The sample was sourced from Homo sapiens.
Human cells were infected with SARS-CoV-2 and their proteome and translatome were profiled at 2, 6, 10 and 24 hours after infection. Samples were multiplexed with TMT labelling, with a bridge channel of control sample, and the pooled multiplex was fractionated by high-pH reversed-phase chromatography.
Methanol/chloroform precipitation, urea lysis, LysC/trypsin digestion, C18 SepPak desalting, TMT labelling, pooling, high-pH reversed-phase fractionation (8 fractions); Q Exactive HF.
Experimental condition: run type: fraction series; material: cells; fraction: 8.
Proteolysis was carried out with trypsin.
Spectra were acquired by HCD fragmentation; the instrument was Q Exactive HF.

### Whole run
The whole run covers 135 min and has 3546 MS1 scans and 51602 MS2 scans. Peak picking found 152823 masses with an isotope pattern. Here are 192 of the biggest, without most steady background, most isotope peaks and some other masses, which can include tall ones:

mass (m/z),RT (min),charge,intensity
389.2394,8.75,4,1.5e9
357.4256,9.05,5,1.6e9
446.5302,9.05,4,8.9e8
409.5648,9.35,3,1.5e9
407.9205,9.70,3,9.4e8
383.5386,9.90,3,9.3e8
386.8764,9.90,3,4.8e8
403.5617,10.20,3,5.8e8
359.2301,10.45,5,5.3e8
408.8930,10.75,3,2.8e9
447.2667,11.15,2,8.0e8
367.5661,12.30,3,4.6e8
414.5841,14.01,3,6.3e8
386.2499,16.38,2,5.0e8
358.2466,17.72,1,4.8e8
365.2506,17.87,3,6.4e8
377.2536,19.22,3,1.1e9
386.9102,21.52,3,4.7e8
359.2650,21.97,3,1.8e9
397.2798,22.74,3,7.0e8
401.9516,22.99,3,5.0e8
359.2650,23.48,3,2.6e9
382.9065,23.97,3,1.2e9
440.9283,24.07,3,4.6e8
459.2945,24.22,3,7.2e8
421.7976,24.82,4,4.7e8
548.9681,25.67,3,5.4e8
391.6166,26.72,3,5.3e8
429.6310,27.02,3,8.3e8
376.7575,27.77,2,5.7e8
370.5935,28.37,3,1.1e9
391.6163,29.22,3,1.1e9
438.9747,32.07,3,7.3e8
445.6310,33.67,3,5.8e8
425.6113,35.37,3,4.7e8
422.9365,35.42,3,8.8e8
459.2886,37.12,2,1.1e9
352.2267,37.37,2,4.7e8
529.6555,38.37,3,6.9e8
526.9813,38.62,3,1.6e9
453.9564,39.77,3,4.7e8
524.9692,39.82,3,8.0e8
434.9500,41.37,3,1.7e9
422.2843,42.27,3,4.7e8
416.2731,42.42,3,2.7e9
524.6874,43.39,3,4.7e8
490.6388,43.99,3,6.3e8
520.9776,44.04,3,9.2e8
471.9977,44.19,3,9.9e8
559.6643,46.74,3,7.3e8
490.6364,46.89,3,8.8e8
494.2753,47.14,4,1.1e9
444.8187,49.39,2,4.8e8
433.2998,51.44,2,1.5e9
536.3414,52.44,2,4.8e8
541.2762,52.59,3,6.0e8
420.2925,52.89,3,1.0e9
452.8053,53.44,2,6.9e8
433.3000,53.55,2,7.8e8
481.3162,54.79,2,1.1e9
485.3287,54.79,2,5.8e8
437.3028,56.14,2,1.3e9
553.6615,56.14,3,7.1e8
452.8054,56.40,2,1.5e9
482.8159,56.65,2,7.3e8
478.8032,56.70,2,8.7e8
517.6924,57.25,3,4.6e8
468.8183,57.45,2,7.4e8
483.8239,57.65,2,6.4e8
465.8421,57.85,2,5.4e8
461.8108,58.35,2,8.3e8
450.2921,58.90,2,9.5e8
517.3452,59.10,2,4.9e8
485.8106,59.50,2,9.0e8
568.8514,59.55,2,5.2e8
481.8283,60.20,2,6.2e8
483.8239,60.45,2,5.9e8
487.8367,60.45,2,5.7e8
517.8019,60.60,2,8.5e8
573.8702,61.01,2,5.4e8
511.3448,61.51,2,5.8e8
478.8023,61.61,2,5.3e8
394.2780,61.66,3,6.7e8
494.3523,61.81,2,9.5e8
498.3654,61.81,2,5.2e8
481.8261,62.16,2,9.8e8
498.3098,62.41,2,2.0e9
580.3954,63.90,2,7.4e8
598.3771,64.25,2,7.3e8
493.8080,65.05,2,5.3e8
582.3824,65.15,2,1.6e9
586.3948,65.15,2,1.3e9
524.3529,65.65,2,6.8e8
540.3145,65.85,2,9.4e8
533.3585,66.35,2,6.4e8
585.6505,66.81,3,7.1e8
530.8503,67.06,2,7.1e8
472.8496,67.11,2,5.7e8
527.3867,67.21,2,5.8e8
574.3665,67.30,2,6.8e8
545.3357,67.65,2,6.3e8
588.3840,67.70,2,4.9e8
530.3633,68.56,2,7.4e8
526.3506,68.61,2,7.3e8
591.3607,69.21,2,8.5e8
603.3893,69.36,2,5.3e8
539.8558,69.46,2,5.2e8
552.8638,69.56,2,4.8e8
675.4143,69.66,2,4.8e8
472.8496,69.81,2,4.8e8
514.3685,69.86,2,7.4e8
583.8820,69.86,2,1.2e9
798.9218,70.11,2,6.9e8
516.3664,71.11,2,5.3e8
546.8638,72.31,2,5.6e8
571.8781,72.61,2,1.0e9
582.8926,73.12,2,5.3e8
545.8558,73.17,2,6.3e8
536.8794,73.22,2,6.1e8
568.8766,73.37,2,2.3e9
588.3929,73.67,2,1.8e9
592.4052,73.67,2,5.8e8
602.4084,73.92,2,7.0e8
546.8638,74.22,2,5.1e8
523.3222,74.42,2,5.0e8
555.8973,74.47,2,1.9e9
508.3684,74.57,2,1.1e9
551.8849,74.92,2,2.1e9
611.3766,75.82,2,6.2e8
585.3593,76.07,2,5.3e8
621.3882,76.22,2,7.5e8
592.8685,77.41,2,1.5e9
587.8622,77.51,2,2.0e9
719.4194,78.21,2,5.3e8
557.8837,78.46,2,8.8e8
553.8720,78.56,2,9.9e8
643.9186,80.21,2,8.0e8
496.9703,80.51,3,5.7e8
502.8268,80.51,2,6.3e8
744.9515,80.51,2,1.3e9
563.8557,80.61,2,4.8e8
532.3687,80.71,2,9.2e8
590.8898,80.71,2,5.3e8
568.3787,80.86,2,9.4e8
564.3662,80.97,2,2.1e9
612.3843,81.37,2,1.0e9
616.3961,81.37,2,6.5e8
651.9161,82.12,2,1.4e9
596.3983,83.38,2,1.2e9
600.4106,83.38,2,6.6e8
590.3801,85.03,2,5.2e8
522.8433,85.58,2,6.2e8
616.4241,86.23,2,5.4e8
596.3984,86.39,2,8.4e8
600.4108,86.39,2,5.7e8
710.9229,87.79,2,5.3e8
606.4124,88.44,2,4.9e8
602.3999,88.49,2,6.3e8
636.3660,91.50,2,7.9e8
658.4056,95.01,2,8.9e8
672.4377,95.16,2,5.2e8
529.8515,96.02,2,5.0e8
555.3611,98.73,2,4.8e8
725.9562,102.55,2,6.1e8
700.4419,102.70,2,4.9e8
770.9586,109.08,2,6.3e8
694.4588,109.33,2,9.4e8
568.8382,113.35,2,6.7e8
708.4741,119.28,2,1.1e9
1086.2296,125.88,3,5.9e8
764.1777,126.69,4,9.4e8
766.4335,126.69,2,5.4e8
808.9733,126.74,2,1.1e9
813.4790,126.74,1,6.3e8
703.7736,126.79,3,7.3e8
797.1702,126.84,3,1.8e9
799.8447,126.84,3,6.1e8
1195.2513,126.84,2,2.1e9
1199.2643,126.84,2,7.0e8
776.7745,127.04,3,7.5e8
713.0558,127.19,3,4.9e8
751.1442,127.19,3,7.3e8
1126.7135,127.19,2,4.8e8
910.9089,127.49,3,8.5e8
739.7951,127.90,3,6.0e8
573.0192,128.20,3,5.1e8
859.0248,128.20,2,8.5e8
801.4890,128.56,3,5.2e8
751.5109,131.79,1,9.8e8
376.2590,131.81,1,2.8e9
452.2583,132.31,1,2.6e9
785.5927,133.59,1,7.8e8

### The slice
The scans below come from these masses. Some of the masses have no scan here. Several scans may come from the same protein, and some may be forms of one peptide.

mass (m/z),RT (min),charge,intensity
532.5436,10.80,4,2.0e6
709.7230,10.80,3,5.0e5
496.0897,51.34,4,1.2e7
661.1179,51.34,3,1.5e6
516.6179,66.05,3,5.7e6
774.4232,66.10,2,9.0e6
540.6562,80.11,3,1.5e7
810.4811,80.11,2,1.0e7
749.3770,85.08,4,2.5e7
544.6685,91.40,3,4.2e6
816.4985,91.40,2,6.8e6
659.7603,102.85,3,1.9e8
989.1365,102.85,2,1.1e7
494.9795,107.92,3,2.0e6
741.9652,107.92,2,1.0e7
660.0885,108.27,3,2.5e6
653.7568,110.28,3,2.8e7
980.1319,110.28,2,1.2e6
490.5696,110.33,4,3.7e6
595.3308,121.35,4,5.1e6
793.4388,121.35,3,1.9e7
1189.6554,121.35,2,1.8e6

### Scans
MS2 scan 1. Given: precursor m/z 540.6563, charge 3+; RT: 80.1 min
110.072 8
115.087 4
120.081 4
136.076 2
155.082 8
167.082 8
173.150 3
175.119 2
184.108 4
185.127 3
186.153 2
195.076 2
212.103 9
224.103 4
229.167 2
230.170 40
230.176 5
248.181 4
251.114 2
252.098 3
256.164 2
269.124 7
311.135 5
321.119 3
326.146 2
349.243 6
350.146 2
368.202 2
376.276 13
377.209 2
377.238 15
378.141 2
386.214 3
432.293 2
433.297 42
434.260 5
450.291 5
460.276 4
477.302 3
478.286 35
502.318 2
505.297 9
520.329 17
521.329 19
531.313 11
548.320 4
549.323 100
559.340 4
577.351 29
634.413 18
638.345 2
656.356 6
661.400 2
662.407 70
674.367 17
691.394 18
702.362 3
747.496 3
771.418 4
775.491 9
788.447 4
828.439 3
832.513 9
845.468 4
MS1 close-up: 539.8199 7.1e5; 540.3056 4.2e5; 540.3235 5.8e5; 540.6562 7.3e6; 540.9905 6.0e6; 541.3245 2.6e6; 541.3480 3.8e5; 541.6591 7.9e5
Best candidate: [TMT6plex]-FTAIIGPNGSGK[TMT6plex]
Match confidence: 0.99
Protein: Structural maintenance of chromosomes protein 1A (SMC1A, Q14683)
Peak assignments: 549.32 b3, 662.41 b4, 433.30 y2, 230.17 cleaved tag, 478.29 b2, 577.35 y4, 521.33 a3, 691.39 y5, 634.41 a4, 520.33 y3, 674.37 y5-NH3, 377.24 b1, 376.28 y1, 531.31 b3-H2O, 212.10 int(PN), 832.51 b6, 775.49 b5, 155.08 int(GP), 269.12 int(GPN), 349.24 a1, 450.29 a2, 184.11 int(PN-CO), 559.34 y4-H2O, 788.45 y6, 460.28 b2-H2O, 845.47 y7, 771.42 y6-NH3, 120.08 Imm-F, 828.44 y7-NH3, 386.21 y6-NH3^2, 747.50 a5, 185.13 int(AI), 326.15 int(GPNG), 502.32 y3-H2O

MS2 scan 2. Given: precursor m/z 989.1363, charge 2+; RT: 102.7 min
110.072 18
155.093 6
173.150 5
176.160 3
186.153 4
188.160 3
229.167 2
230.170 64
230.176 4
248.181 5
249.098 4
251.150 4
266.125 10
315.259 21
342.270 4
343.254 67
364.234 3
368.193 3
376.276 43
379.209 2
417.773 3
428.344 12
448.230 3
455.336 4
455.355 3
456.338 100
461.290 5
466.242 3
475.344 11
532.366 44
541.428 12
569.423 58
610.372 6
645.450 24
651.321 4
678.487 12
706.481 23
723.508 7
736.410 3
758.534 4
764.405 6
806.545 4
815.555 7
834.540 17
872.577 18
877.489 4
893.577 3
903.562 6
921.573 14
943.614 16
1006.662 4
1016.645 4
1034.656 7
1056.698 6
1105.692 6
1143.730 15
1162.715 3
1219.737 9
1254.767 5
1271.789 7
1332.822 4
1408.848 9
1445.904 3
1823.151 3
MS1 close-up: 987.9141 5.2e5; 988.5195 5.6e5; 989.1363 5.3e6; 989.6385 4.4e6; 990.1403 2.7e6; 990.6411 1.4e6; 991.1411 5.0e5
Best candidate: [TMT6plex]-LLIHQSLAGGIIGVK[TMT6plex]
Match confidence: 0.99
Protein: Heterogeneous nuclear ribonucleoprotein K (HNRNPK, P61978)
Peak assignments: 456.34 b2, 343.25 b1, 230.17 cleaved tag, 569.42 b3, 532.37 y3, 376.28 y1, 645.45 y4, 706.48 b4, 315.26 a1, 872.58 y7, 110.07 Imm-H, 834.54 b5, 943.61 y8, 1143.73 y10, 921.57 b6, 678.49 a4, 541.43 a3, 428.34 a2, 475.34 y2, 266.13 int(HQ), 1408.85 y12, 1219.74 b10, 1271.79 y11, 815.56 y6, 1034.66 b7, 1056.70 y9, 903.56 b6-H2O, 610.37 b10^2, 1105.69 b8, 1254.77 y11-NH3, 251.15 int(IH), 1006.66 a7, 1332.82 b11, 1016.65 b7-H2O, 806.55 a5, 758.53 y5, 364.23 int(LIH), 1162.72 b9, 1445.90 b12, 466.24 int(IHQS), 893.58 a6, 379.21 int(IHQ)

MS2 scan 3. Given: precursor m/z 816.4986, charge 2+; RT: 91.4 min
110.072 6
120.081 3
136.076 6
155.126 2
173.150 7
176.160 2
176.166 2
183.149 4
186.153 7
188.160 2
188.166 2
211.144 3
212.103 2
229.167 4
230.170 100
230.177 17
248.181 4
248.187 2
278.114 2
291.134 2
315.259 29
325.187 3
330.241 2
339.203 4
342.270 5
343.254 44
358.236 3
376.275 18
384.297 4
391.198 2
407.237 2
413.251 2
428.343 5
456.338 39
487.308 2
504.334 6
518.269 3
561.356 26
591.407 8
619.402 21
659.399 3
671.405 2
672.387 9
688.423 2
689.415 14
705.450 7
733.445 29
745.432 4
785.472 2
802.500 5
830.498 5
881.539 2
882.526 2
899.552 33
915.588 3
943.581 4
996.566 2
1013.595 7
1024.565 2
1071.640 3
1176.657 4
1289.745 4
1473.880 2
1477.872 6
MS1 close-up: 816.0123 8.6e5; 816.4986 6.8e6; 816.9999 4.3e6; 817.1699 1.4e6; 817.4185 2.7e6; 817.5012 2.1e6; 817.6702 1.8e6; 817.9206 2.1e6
Best candidate: [TMT6plex]-ILYNPLQGQK[TMT6plex]
Match confidence: 0.99
Protein: CCN family member 1 (CCN1, O00622)
Peak assignments: 230.17 cleaved tag, 343.25 b1, 456.34 b2, 899.55 y6, 733.45 b4, 315.26 a1, 561.36 y3, 619.40 b3, 376.28 y1, 689.42 y4, 672.39 y4-NH3, 591.41 a3, 705.45 a4, 1013.60 y7, 504.33 y2, 136.08 Imm-Y, 802.50 y5, 830.50 b5, 428.34 a2, 1176.66 y8, 1289.75 y9, 339.20 int(PLQ), 943.58 b6, 183.15 int(PL-CO), 211.14 int(PL), 915.59 a6, 1071.64 b7, 325.19 int(NPL), 882.53 y6-NH3, 671.41 y4-H2O, 278.11 int(YN), 996.57 y7-NH3, 785.47 y5-NH3, 391.20 int(LYN), 487.31 y2-NH3, 212.10 int(NP)

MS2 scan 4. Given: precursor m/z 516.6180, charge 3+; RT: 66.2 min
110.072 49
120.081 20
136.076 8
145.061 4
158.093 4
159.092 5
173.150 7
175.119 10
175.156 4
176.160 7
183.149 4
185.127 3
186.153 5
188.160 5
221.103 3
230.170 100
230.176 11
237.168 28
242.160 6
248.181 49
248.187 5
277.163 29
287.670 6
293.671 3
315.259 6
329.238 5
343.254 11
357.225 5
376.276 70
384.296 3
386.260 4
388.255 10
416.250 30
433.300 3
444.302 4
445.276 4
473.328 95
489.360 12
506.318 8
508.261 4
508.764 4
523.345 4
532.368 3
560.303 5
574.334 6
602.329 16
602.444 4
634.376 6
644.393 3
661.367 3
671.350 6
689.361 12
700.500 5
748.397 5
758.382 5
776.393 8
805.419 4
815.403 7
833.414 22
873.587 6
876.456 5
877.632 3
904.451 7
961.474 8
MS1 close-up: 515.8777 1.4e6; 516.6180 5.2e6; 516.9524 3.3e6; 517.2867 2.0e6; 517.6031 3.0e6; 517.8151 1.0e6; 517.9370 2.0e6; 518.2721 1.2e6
Best candidate: [TMT6plex]-WWSSGAGNPK[TMT6plex]
Match confidence: 0.99
Protein: Acyl-CoA dehydrogenase family member 11 (ACAD11, Q709F0)
Peak assignments: 230.17 cleaved tag, 473.33 y2, 376.28 y1, 416.25 b1, 237.17 y2^2, 833.41 b5, 602.33 b2, 689.36 b3, 388.26 a1, 961.47 b7, 776.39 b4, 904.45 b6, 815.40 b5-H2O, 574.33 a2, 671.35 b3-H2O, 876.46 a6, 758.38 b4-H2O, 748.40 a4, 159.09 Imm-W, 805.42 a5, 145.06 int(SG), 661.37 a3, 644.39 y4

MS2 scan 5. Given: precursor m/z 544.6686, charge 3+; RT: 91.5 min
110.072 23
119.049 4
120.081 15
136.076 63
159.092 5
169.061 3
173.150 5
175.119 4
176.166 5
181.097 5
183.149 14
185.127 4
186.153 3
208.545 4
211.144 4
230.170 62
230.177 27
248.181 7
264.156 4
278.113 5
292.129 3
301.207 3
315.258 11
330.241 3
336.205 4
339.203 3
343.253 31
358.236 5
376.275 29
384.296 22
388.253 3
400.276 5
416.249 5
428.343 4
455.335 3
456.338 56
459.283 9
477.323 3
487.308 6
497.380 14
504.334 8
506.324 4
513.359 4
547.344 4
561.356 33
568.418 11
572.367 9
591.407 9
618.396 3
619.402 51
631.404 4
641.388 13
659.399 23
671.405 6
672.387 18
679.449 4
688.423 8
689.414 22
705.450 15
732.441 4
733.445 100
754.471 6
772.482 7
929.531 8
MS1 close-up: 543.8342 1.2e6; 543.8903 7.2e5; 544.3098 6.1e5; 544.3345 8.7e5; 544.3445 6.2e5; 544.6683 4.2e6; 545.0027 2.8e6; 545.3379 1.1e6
The same neutral mass as scan 3, at another charge and at about the same time. Shared peaks include that scan's b1, b2, b3, b4, y1, y2, y3 and y4.
Best candidate: [TMT6plex]-ILYNPLQGQK[TMT6plex]
Match confidence: 0.99
Protein: CCN family member 1 (CCN1, O00622)
Peak assignments: 733.45 b4, 136.08 Imm-Y, 230.17 cleaved tag, 456.34 b2, 619.40 b3, 561.36 y3, 343.25 b1, 376.28 y1, 689.41 y4, 672.39 y4-NH3, 705.45 a4, 183.15 int(PL-CO), 315.26 a1, 591.41 a3, 504.33 y2, 487.31 y2-NH3, 671.41 y4-H2O, 278.11 int(YN), 211.14 int(PL), 428.34 a2, 339.20 int(PLQ)

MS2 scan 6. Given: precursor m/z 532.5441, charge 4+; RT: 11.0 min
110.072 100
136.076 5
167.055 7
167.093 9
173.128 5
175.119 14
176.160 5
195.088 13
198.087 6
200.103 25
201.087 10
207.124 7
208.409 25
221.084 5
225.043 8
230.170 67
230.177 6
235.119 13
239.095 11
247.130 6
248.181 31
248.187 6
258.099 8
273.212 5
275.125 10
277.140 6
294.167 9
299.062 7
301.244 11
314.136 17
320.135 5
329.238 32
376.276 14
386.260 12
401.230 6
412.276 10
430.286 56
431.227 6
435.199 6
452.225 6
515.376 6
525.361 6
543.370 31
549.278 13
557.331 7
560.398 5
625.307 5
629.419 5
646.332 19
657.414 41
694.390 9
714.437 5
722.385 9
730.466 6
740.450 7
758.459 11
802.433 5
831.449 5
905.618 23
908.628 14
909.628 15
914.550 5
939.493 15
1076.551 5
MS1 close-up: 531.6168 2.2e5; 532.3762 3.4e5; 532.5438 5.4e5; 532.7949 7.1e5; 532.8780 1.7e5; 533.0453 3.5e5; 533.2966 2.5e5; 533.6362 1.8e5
Best candidate: [TMT6plex]-VTLNTVGHHHRPPPHQA
Match confidence: 0.99
Protein: Cadherin-1 (CDH1, P12830)
Peak assignments: 110.07 Imm-H, 230.17 cleaved tag, 430.29 b2, 657.41 b4, 329.24 b1, 543.37 b3, 200.10 y2-H2O, 646.33 y6, 939.49 y8, 235.12 int(PH), 195.09 int(GH), 549.28 y5, 758.46 b5, 301.24 a1, 201.09 y2-NH3, 275.13 int(HH), 412.28 b2-H2O, 167.09 int(GH-CO), 294.17 int(HR), 207.12 int(PH-CO), 740.45 b5-H2O, 431.23 int(HHR), 515.38 a3, 452.23 y4, 247.13 int(HH-CO), 730.47 a5, 435.20 y4-NH3, 525.36 b3-H2O, 914.55 b7, 629.42 a4, 802.43 y7, 1076.55 y9

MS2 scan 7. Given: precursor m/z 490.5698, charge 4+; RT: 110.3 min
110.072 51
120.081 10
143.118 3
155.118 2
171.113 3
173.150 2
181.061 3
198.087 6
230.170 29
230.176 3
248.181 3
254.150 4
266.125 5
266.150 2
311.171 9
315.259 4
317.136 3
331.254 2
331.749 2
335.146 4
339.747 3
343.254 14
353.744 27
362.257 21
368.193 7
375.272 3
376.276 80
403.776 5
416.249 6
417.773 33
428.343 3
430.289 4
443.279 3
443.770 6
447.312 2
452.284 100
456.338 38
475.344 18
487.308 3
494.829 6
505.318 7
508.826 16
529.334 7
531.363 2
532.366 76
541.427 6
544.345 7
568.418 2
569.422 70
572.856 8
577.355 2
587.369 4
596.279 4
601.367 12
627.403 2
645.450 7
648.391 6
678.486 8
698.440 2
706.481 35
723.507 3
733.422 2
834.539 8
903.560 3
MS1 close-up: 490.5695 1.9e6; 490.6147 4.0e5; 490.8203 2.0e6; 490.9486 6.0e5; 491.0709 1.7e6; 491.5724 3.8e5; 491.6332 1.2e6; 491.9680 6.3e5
Compared with scan 2, the neutral mass is about 18.01 Da lighter. Shared peaks include scan 2's b2, b3, b4, b5, y1, y2, y3 and y4. Moved by the same mass, divided by the ion's charge: scan 2's b6 to 903.56, b10^2 to 601.37.
Best candidate: [TMT6plex]-LLIHQS[Dehydrated]LAGGIIGVK[TMT6plex]
Match confidence: 0.90
Protein: Heterogeneous nuclear ribonucleoprotein K (HNRNPK, P61978)
Peak assignments: 452.28 b6^2, 376.28 y1, 532.37 y3, 569.42 b3, 110.07 Imm-H, 456.34 b2, 706.48 b4, 417.77 b5^2, 230.17 cleaved tag, 353.74 b4^2, 475.34 y2, 508.83 b7^2, 343.25 b1, 601.37 b10^2, 311.17 int(QS[Dehydrated]L), 678.49 a4, 572.86 b9^2, 834.54 b5, 544.35 b8^2, 645.45 y4, 541.43 a3, 198.09 int(QS[Dehydrated]), 443.77 b6-NH3^2, 266.13 int(HQ), 315.26 a1, 335.15 int(HQS[Dehydrated]), 254.15 int(S[Dehydrated]LA), 171.11 int(GI), 443.28 b6-H2O^2, 317.14 int(HQS[Dehydrated]-H2O), 143.12 int(GI-CO), 428.34 a2, 903.56 b6

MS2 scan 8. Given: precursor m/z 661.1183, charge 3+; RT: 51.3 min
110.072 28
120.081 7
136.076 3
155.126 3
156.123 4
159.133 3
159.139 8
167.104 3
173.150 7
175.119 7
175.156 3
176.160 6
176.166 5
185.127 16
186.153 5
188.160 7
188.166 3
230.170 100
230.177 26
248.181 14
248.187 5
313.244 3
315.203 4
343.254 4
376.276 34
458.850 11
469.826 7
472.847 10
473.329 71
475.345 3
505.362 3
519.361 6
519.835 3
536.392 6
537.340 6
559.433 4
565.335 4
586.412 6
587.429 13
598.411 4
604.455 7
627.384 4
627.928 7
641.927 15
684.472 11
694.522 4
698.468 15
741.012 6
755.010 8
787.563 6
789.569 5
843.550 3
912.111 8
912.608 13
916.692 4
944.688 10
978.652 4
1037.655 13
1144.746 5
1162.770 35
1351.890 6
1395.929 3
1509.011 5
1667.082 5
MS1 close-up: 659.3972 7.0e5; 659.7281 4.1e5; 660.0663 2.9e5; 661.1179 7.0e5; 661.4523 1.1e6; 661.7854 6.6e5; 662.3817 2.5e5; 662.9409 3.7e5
Best candidate: [TMT6plex]-K[TMT6plex]K[TMT6plex]PPGSLLPK[TMT6plex]
Match confidence: 0.99
Protein: Acyl-CoA dehydrogenase family member 11 (ACAD11, Q709F0)
Peak assignments: 230.17 cleaved tag, 473.33 y2, 376.28 y1, 698.47 b7^2, 641.93 b6^2, 587.43 b1, 1037.66 y8, 944.69 b2, 472.85 b2^2, 755.01 b8^2, 586.41 y3, 1509.01 b8, 916.69 a2, 565.34 int(PPGSLL), 598.41 b5^2, 559.43 a1, 843.55 y6, 1395.93 b7

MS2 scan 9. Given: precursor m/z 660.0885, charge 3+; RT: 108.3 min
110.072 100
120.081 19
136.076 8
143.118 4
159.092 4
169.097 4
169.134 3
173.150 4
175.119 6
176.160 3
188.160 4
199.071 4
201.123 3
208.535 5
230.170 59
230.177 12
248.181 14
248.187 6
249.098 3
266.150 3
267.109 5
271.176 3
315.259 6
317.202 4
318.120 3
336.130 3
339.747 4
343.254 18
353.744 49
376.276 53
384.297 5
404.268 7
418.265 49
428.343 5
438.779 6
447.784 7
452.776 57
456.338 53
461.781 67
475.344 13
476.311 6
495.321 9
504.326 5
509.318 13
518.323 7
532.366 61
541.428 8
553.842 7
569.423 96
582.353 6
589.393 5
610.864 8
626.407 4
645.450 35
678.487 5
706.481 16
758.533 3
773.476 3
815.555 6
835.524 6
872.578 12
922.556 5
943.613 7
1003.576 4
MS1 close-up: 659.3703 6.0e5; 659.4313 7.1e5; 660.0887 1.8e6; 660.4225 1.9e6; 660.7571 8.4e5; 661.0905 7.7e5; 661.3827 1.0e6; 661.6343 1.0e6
Compared with scan 2, this peptide measures about 0.99 Da heavier. Recurring here: that scan's y1, y2, y3, y4, y5, y6, y7 and y8. Moved by the same mass, divided by the ion's charge: scan 2's b5 to 835.52, b6 to 922.56, b10^2 to 610.86.
Best candidate: [TMT6plex]-LLIHQ[Deamidated]SLAGGIIGVK[TMT6plex]
Match confidence: 0.99
Protein: Heterogeneous nuclear ribonucleoprotein K (HNRNPK, P61978)
Peak assignments: 110.07 Imm-H, 569.42 b3, 461.78 b6^2, 532.37 y3, 230.17 cleaved tag, 452.78 b6-H2O^2, 456.34 b2, 376.28 y1, 353.74 b4^2, 418.27 b5^2, 645.45 y4, 343.25 b1, 706.48 b4, 509.32 b7-H2O^2, 475.34 y2, 872.58 y7, 541.43 a3, 610.86 b10^2, 553.84 b8^2, 518.32 b7^2, 943.61 y8, 582.35 b9^2, 315.26 a1, 835.52 b5, 815.56 y6, 267.11 int(HQ[Deamidated]), 678.49 a4, 922.56 b6, 428.34 a2, 201.12 int(SL), 758.53 y5

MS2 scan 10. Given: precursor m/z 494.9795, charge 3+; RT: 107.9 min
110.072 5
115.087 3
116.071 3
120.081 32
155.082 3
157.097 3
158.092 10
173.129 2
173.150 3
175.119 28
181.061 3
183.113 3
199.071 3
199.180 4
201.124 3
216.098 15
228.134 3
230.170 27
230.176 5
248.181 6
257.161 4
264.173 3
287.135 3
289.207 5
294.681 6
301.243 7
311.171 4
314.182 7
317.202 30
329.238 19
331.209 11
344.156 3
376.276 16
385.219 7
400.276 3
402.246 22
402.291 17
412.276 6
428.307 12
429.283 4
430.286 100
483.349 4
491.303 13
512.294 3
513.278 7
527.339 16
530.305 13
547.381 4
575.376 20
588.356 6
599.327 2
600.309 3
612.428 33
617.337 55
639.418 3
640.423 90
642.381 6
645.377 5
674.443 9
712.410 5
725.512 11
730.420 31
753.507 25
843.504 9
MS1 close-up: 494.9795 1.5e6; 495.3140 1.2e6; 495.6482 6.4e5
Best candidate: [TMT6plex]-SLPLLLSQAGVR
Match confidence: 0.99
Protein: N-sulphoglucosamine sulphohydrolase (SGSH, P51688)
Peak assignments: 430.29 b2, 640.42 b4, 617.34 y6, 612.43 a4, 730.42 y7, 317.20 b1, 175.12 y1, 230.17 cleaved tag, 753.51 b5, 402.25 y4, 402.29 a2, 527.34 b3, 216.10 int(SQ), 530.31 y5, 331.21 y3, 725.51 a5, 158.09 y1-NH3, 843.50 y8, 314.18 y3-NH3, 513.28 y5-NH3, 385.22 y4-NH3, 412.28 b2-H2O, 712.41 y7-H2O, 289.21 a1, 257.16 y2-NH3, 600.31 y6-NH3, 157.10 int(GV), 287.14 int(SQA), 344.16 int(SQAG), 228.13 int(AGV), 183.11 int(LS-H2O), 201.12 int(LS), 599.33 y6-H2O, 173.13 int(LS-CO)

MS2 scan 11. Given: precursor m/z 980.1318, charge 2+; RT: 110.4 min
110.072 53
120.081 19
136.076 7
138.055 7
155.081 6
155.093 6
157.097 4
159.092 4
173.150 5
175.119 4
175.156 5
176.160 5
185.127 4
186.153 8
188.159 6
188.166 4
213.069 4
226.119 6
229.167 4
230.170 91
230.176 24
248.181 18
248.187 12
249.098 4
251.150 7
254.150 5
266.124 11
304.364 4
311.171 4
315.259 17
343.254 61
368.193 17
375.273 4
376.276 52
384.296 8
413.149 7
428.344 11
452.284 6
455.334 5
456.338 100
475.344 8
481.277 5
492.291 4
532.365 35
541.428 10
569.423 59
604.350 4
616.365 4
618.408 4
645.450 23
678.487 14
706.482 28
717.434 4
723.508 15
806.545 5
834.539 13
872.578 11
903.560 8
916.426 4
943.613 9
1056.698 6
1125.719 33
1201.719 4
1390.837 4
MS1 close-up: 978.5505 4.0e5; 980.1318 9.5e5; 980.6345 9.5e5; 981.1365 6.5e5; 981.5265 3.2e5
The same neutral mass as scan 7, in a different charge state and at about the same time. The peaks in common include that scan's b3, b4, b5, b6, y1, y2, y3 and y4.
Best candidate: [TMT6plex]-LLIHQS[Dehydrated]LAGGIIGVK[TMT6plex]
Match confidence: 0.90
Protein: Heterogeneous nuclear ribonucleoprotein K (HNRNPK, P61978)
Peak assignments: 456.34 b2, 230.17 cleaved tag, 343.25 b1, 569.42 b3, 110.07 Imm-H, 376.28 y1, 532.37 y3, 1125.72 y10, 706.48 b4, 645.45 y4, 315.26 a1, 678.49 a4, 834.54 b5, 428.34 a2, 266.12 int(HQ), 872.58 y7, 541.43 a3, 943.61 y8, 903.56 b6, 475.34 y2, 251.15 int(IH), 1056.70 y9, 254.15 int(S[Dehydrated]LA), 806.55 a5, 1390.84 y12, 185.13 int(LA), 311.17 int(QS[Dehydrated]L), 1201.72 b10, 157.10 int(GV), 492.29 int(LIHQ)

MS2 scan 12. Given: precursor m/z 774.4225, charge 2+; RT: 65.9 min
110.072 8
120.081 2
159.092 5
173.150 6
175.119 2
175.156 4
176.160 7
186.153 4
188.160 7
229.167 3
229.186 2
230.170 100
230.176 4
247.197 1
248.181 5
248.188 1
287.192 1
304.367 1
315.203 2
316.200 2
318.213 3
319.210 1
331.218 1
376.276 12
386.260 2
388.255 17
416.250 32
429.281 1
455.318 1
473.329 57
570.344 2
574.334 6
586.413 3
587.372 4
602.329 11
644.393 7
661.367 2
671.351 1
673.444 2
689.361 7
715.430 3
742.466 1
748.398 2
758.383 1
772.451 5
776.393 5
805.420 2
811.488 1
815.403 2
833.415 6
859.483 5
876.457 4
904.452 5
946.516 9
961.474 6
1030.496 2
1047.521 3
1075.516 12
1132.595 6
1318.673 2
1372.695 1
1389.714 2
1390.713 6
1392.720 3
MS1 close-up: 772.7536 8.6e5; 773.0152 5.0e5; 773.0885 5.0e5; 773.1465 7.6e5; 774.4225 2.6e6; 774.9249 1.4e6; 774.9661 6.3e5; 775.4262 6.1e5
The same neutral mass as scan 4, in a different charge state and at about the same time. The peaks in common include scan 4's b3, b4, b5, b6, b7, y1, y2 and y4.
Best candidate: [TMT6plex]-WWSSGAGNPK[TMT6plex]
Match confidence: 0.99
Protein: Acyl-CoA dehydrogenase family member 11 (ACAD11, Q709F0)
Peak assignments: 230.17 cleaved tag, 473.33 y2, 416.25 b1, 388.26 a1, 376.28 y1, 1075.52 b8, 602.33 b2, 946.52 y8, 644.39 y4, 689.36 b3, 574.33 a2, 833.42 b5, 961.47 b7, 1132.60 y9, 859.48 y7, 772.45 y6, 904.45 b6, 776.39 b4, 159.09 Imm-W, 587.37 y3, 876.46 a6, 715.43 y5, 1047.52 a8, 661.37 a3, 570.34 y3-NH3, 748.40 a4, 805.42 a5, 815.40 b5-H2O, 758.38 b4-H2O, 671.35 b3-H2O, 455.32 y2-H2O

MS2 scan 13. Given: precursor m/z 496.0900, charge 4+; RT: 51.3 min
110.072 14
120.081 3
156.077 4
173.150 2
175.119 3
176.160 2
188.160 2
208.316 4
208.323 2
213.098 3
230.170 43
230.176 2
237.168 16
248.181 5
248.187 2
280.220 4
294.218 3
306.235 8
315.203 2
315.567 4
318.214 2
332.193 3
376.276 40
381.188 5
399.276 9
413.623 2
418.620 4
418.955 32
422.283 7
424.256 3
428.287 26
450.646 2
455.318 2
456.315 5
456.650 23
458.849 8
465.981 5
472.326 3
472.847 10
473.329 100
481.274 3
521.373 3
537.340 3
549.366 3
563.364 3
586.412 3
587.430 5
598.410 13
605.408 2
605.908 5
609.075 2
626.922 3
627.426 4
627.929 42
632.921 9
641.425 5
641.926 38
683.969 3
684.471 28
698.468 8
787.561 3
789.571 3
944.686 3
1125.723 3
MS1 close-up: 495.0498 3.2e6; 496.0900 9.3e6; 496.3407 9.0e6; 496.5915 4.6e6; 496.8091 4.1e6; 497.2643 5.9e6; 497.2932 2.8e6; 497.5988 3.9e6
Same neutral mass as scan 8, at another charge and at about the same time. Shared peaks include scan 8's b2, b2^2, b5^2, b6^2, b7^2, y1, y2 and y3.
Best candidate: [TMT6plex]-K[TMT6plex]K[TMT6plex]PPGSLLPK[TMT6plex]
Match confidence: 0.99
Protein: Acyl-CoA dehydrogenase family member 11 (ACAD11, Q709F0)
Peak assignments: 473.33 y2, 230.17 cleaved tag, 376.28 y1, 641.93 b6^2, 428.29 b6^3, 237.17 y2^2, 598.41 b5^2, 472.85 b2^2, 399.28 b5^3, 632.92 b6-H2O^2, 698.47 b7^2, 422.28 y6^2, 587.43 b1, 465.98 b7^3, 315.57 b2^3, 586.41 y3, 521.37 b3^2, 294.22 b1^2, 944.69 b2, 455.32 y2-H2O

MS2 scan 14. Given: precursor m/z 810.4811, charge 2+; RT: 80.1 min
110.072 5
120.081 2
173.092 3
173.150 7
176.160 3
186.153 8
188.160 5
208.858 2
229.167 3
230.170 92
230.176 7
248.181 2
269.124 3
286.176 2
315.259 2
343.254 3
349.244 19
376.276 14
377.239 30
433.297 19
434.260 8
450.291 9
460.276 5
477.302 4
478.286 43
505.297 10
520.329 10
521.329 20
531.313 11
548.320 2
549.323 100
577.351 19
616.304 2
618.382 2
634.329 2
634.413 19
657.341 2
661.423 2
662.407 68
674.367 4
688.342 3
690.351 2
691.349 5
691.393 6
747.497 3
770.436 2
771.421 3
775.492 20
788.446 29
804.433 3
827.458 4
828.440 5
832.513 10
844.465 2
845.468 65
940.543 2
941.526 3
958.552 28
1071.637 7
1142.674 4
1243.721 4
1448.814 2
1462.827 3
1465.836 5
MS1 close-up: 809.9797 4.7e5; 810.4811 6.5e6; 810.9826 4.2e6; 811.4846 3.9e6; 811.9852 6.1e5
The same neutral mass as scan 1, in a different charge state and at about the same time. The peaks in common include that scan's b6, y1, y2, y3, y4, y5, y6 and y7.
Best candidate: [TMT6plex]-FTAIIGPNGSGK[TMT6plex]
Match confidence: 0.99
Protein: Structural maintenance of chromosomes protein 1A (SMC1A, Q14683)
Peak assignments: 549.32 b3, 230.17 cleaved tag, 662.41 b4, 845.47 y7, 478.29 b2, 377.24 b1, 788.45 y6, 958.55 y8, 775.49 b5, 521.33 a3, 634.41 a4, 577.35 y4, 349.24 a1, 433.30 y2, 376.28 y1, 531.31 b3-H2O, 832.51 b6, 520.33 y3, 450.29 a2, 1071.64 y9, 691.39 y5, 828.44 y7-NH3, 460.28 b2-H2O, 1142.67 y10, 1243.72 y11, 827.46 y7-H2O, 674.37 y5-NH3, 747.50 a5, 941.53 y8-NH3, 771.42 y6-NH3, 173.09 int(TA), 269.12 int(GPN), 120.08 Imm-F, 286.18 int(TAI), 770.44 y6-H2O, 940.54 y8-H2O

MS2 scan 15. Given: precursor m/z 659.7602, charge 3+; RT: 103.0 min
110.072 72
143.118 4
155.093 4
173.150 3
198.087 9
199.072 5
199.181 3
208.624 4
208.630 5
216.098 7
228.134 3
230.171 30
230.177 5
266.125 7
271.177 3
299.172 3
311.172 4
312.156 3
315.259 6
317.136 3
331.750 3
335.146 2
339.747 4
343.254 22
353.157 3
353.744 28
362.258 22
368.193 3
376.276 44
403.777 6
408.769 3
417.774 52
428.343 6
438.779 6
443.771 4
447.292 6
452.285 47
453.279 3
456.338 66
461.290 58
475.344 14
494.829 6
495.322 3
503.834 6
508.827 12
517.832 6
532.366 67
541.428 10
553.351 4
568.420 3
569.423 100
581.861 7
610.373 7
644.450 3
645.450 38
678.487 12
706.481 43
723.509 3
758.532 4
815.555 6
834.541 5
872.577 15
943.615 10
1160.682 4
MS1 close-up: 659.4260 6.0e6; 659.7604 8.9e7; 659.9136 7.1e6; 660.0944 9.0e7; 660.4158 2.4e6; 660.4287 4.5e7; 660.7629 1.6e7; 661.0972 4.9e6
The same neutral mass as scan 2, in a different charge state and at about the same time. Shared peaks include that scan's y1, y2, y3, y4, y5, y6, y7 and y8.
Best candidate: [TMT6plex]-LLIHQSLAGGIIGVK[TMT6plex]
Match confidence: 0.99
Protein: Heterogeneous nuclear ribonucleoprotein K (HNRNPK, P61978)
Peak assignments: 569.42 b3, 110.07 Imm-H, 532.37 y3, 456.34 b2, 461.29 b6^2, 417.77 b5^2, 452.29 b6-H2O^2, 376.28 y1, 706.48 b4, 645.45 y4, 230.17 cleaved tag, 353.74 b4^2, 343.25 b1, 872.58 y7, 475.34 y2, 678.49 a4, 508.83 b7-H2O^2, 943.62 y8, 541.43 a3, 198.09 int(QS-H2O), 581.86 b9^2, 216.10 int(QS), 610.37 b10^2, 266.13 int(HQ), 815.56 y6, 315.26 a1, 517.83 b7^2, 428.34 a2, 834.54 b5, 758.53 y5, 553.35 b8^2, 228.13 int(GGI), 299.17 int(LAGG), 408.77 b5-H2O^2, 353.16 int(HQS), 335.15 int(HQS-H2O)

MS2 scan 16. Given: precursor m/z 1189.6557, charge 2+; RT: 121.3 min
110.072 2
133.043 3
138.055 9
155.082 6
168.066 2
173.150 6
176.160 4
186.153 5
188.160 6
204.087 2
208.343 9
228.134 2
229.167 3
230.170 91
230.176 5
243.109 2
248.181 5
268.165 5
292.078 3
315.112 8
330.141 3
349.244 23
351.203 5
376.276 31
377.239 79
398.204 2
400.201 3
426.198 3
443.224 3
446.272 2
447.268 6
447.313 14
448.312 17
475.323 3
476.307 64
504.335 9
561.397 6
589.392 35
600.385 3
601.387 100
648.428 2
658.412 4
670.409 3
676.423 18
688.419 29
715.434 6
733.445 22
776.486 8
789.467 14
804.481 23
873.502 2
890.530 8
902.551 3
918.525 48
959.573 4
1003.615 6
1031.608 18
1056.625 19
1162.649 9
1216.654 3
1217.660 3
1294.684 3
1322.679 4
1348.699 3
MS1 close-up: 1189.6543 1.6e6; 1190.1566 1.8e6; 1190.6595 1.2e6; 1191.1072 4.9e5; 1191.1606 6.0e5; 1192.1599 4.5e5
Best candidate: [TMT6plex]-FVLSGANIMC[Carbamidomethyl]PGLTSPGAK[TMT6plex]
Match confidence: 0.99
Protein: Malignant T-cell-amplified sequence 1 (MCTS1, Q9ULC4) (or a close relative)
Peak assignments: 601.39 y4, 230.17 cleaved tag, 377.24 b1, 476.31 b2, 918.53 b7, 589.39 b3, 376.28 y1, 688.42 y5, 804.48 b6, 349.24 a1, 733.45 b5, 1056.63 y9, 676.42 b4, 1031.61 b8, 448.31 a2, 789.47 y6, 447.31 y2, 504.34 y3, 1162.65 b9, 315.11 int(C[Carbamidomethyl]PG), 776.49 a6, 890.53 a7, 155.08 int(PG), 561.40 a3, 1003.62 a8, 715.43 b5-H2O, 268.17 int(PGL), 658.41 b4-H2O, 959.57 y8, 1322.68 b10, 330.14 int(SGAN), 133.04 Imm-C(cam), 1217.66 y10 M+1, 670.41 y5-H2O, 902.55 y7, 1216.65 y10, 292.08 int(MC[Carbamidomethyl]), 1294.68 a10, 648.43 a4, 243.11 int(GAN), 228.13 int(NI)

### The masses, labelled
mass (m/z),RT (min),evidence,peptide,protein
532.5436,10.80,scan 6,[TMT6plex]-VTLNTVGHHHRPPPHQA,CDH1
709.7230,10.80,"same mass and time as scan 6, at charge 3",[TMT6plex]-VTLNTVGHHHRPPPHQA,CDH1
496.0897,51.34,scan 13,[TMT6plex]-K[TMT6plex]K[TMT6plex]PPGSLLPK[TMT6plex],ACAD11
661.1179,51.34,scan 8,[TMT6plex]-K[TMT6plex]K[TMT6plex]PPGSLLPK[TMT6plex],ACAD11
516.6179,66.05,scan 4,[TMT6plex]-WWSSGAGNPK[TMT6plex],ACAD11
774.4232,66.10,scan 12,[TMT6plex]-WWSSGAGNPK[TMT6plex],ACAD11
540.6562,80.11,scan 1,[TMT6plex]-FTAIIGPNGSGK[TMT6plex],SMC1A
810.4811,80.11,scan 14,[TMT6plex]-FTAIIGPNGSGK[TMT6plex],SMC1A
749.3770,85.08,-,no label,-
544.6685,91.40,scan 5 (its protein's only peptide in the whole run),[TMT6plex]-ILYNPLQGQK[TMT6plex],CCN1 (rests on one peptide)
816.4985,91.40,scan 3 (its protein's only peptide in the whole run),[TMT6plex]-ILYNPLQGQK[TMT6plex],CCN1 (rests on one peptide)
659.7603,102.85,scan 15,[TMT6plex]-LLIHQSLAGGIIGVK[TMT6plex],HNRNPK
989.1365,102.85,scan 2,[TMT6plex]-LLIHQSLAGGIIGVK[TMT6plex],HNRNPK
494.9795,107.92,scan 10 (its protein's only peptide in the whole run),[TMT6plex]-SLPLLLSQAGVR,SGSH (rests on one peptide)
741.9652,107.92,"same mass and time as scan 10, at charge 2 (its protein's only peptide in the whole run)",[TMT6plex]-SLPLLLSQAGVR,SGSH (rests on one peptide)
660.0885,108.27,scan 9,[TMT6plex]-LLIHQ[Deamidated]SLAGGIIGVK[TMT6plex],HNRNPK
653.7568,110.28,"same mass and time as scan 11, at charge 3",[TMT6plex]-LLIHQS[Dehydrated]LAGGIIGVK[TMT6plex],HNRNPK
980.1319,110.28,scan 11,[TMT6plex]-LLIHQS[Dehydrated]LAGGIIGVK[TMT6plex],HNRNPK
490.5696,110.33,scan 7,[TMT6plex]-LLIHQS[Dehydrated]LAGGIIGVK[TMT6plex],HNRNPK
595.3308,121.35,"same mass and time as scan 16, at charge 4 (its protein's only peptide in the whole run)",[TMT6plex]-FVLSGANIMC[Carbamidomethyl]PGLTSPGAK[TMT6plex],MCTS1 (or a close relative) (rests on one peptide)
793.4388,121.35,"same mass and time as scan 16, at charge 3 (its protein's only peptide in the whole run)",[TMT6plex]-FVLSGANIMC[Carbamidomethyl]PGLTSPGAK[TMT6plex],MCTS1 (or a close relative) (rests on one peptide)
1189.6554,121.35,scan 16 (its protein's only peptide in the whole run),[TMT6plex]-FVLSGANIMC[Carbamidomethyl]PGLTSPGAK[TMT6plex],MCTS1 (or a close relative) (rests on one peptide)

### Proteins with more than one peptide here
- Scans 4, 8, 12 and 13: 2 peptides of Acyl-CoA dehydrogenase family member 11 (ACAD11, Q709F0). These scans cover residues 71-80 and 537-546 of its 780 residues.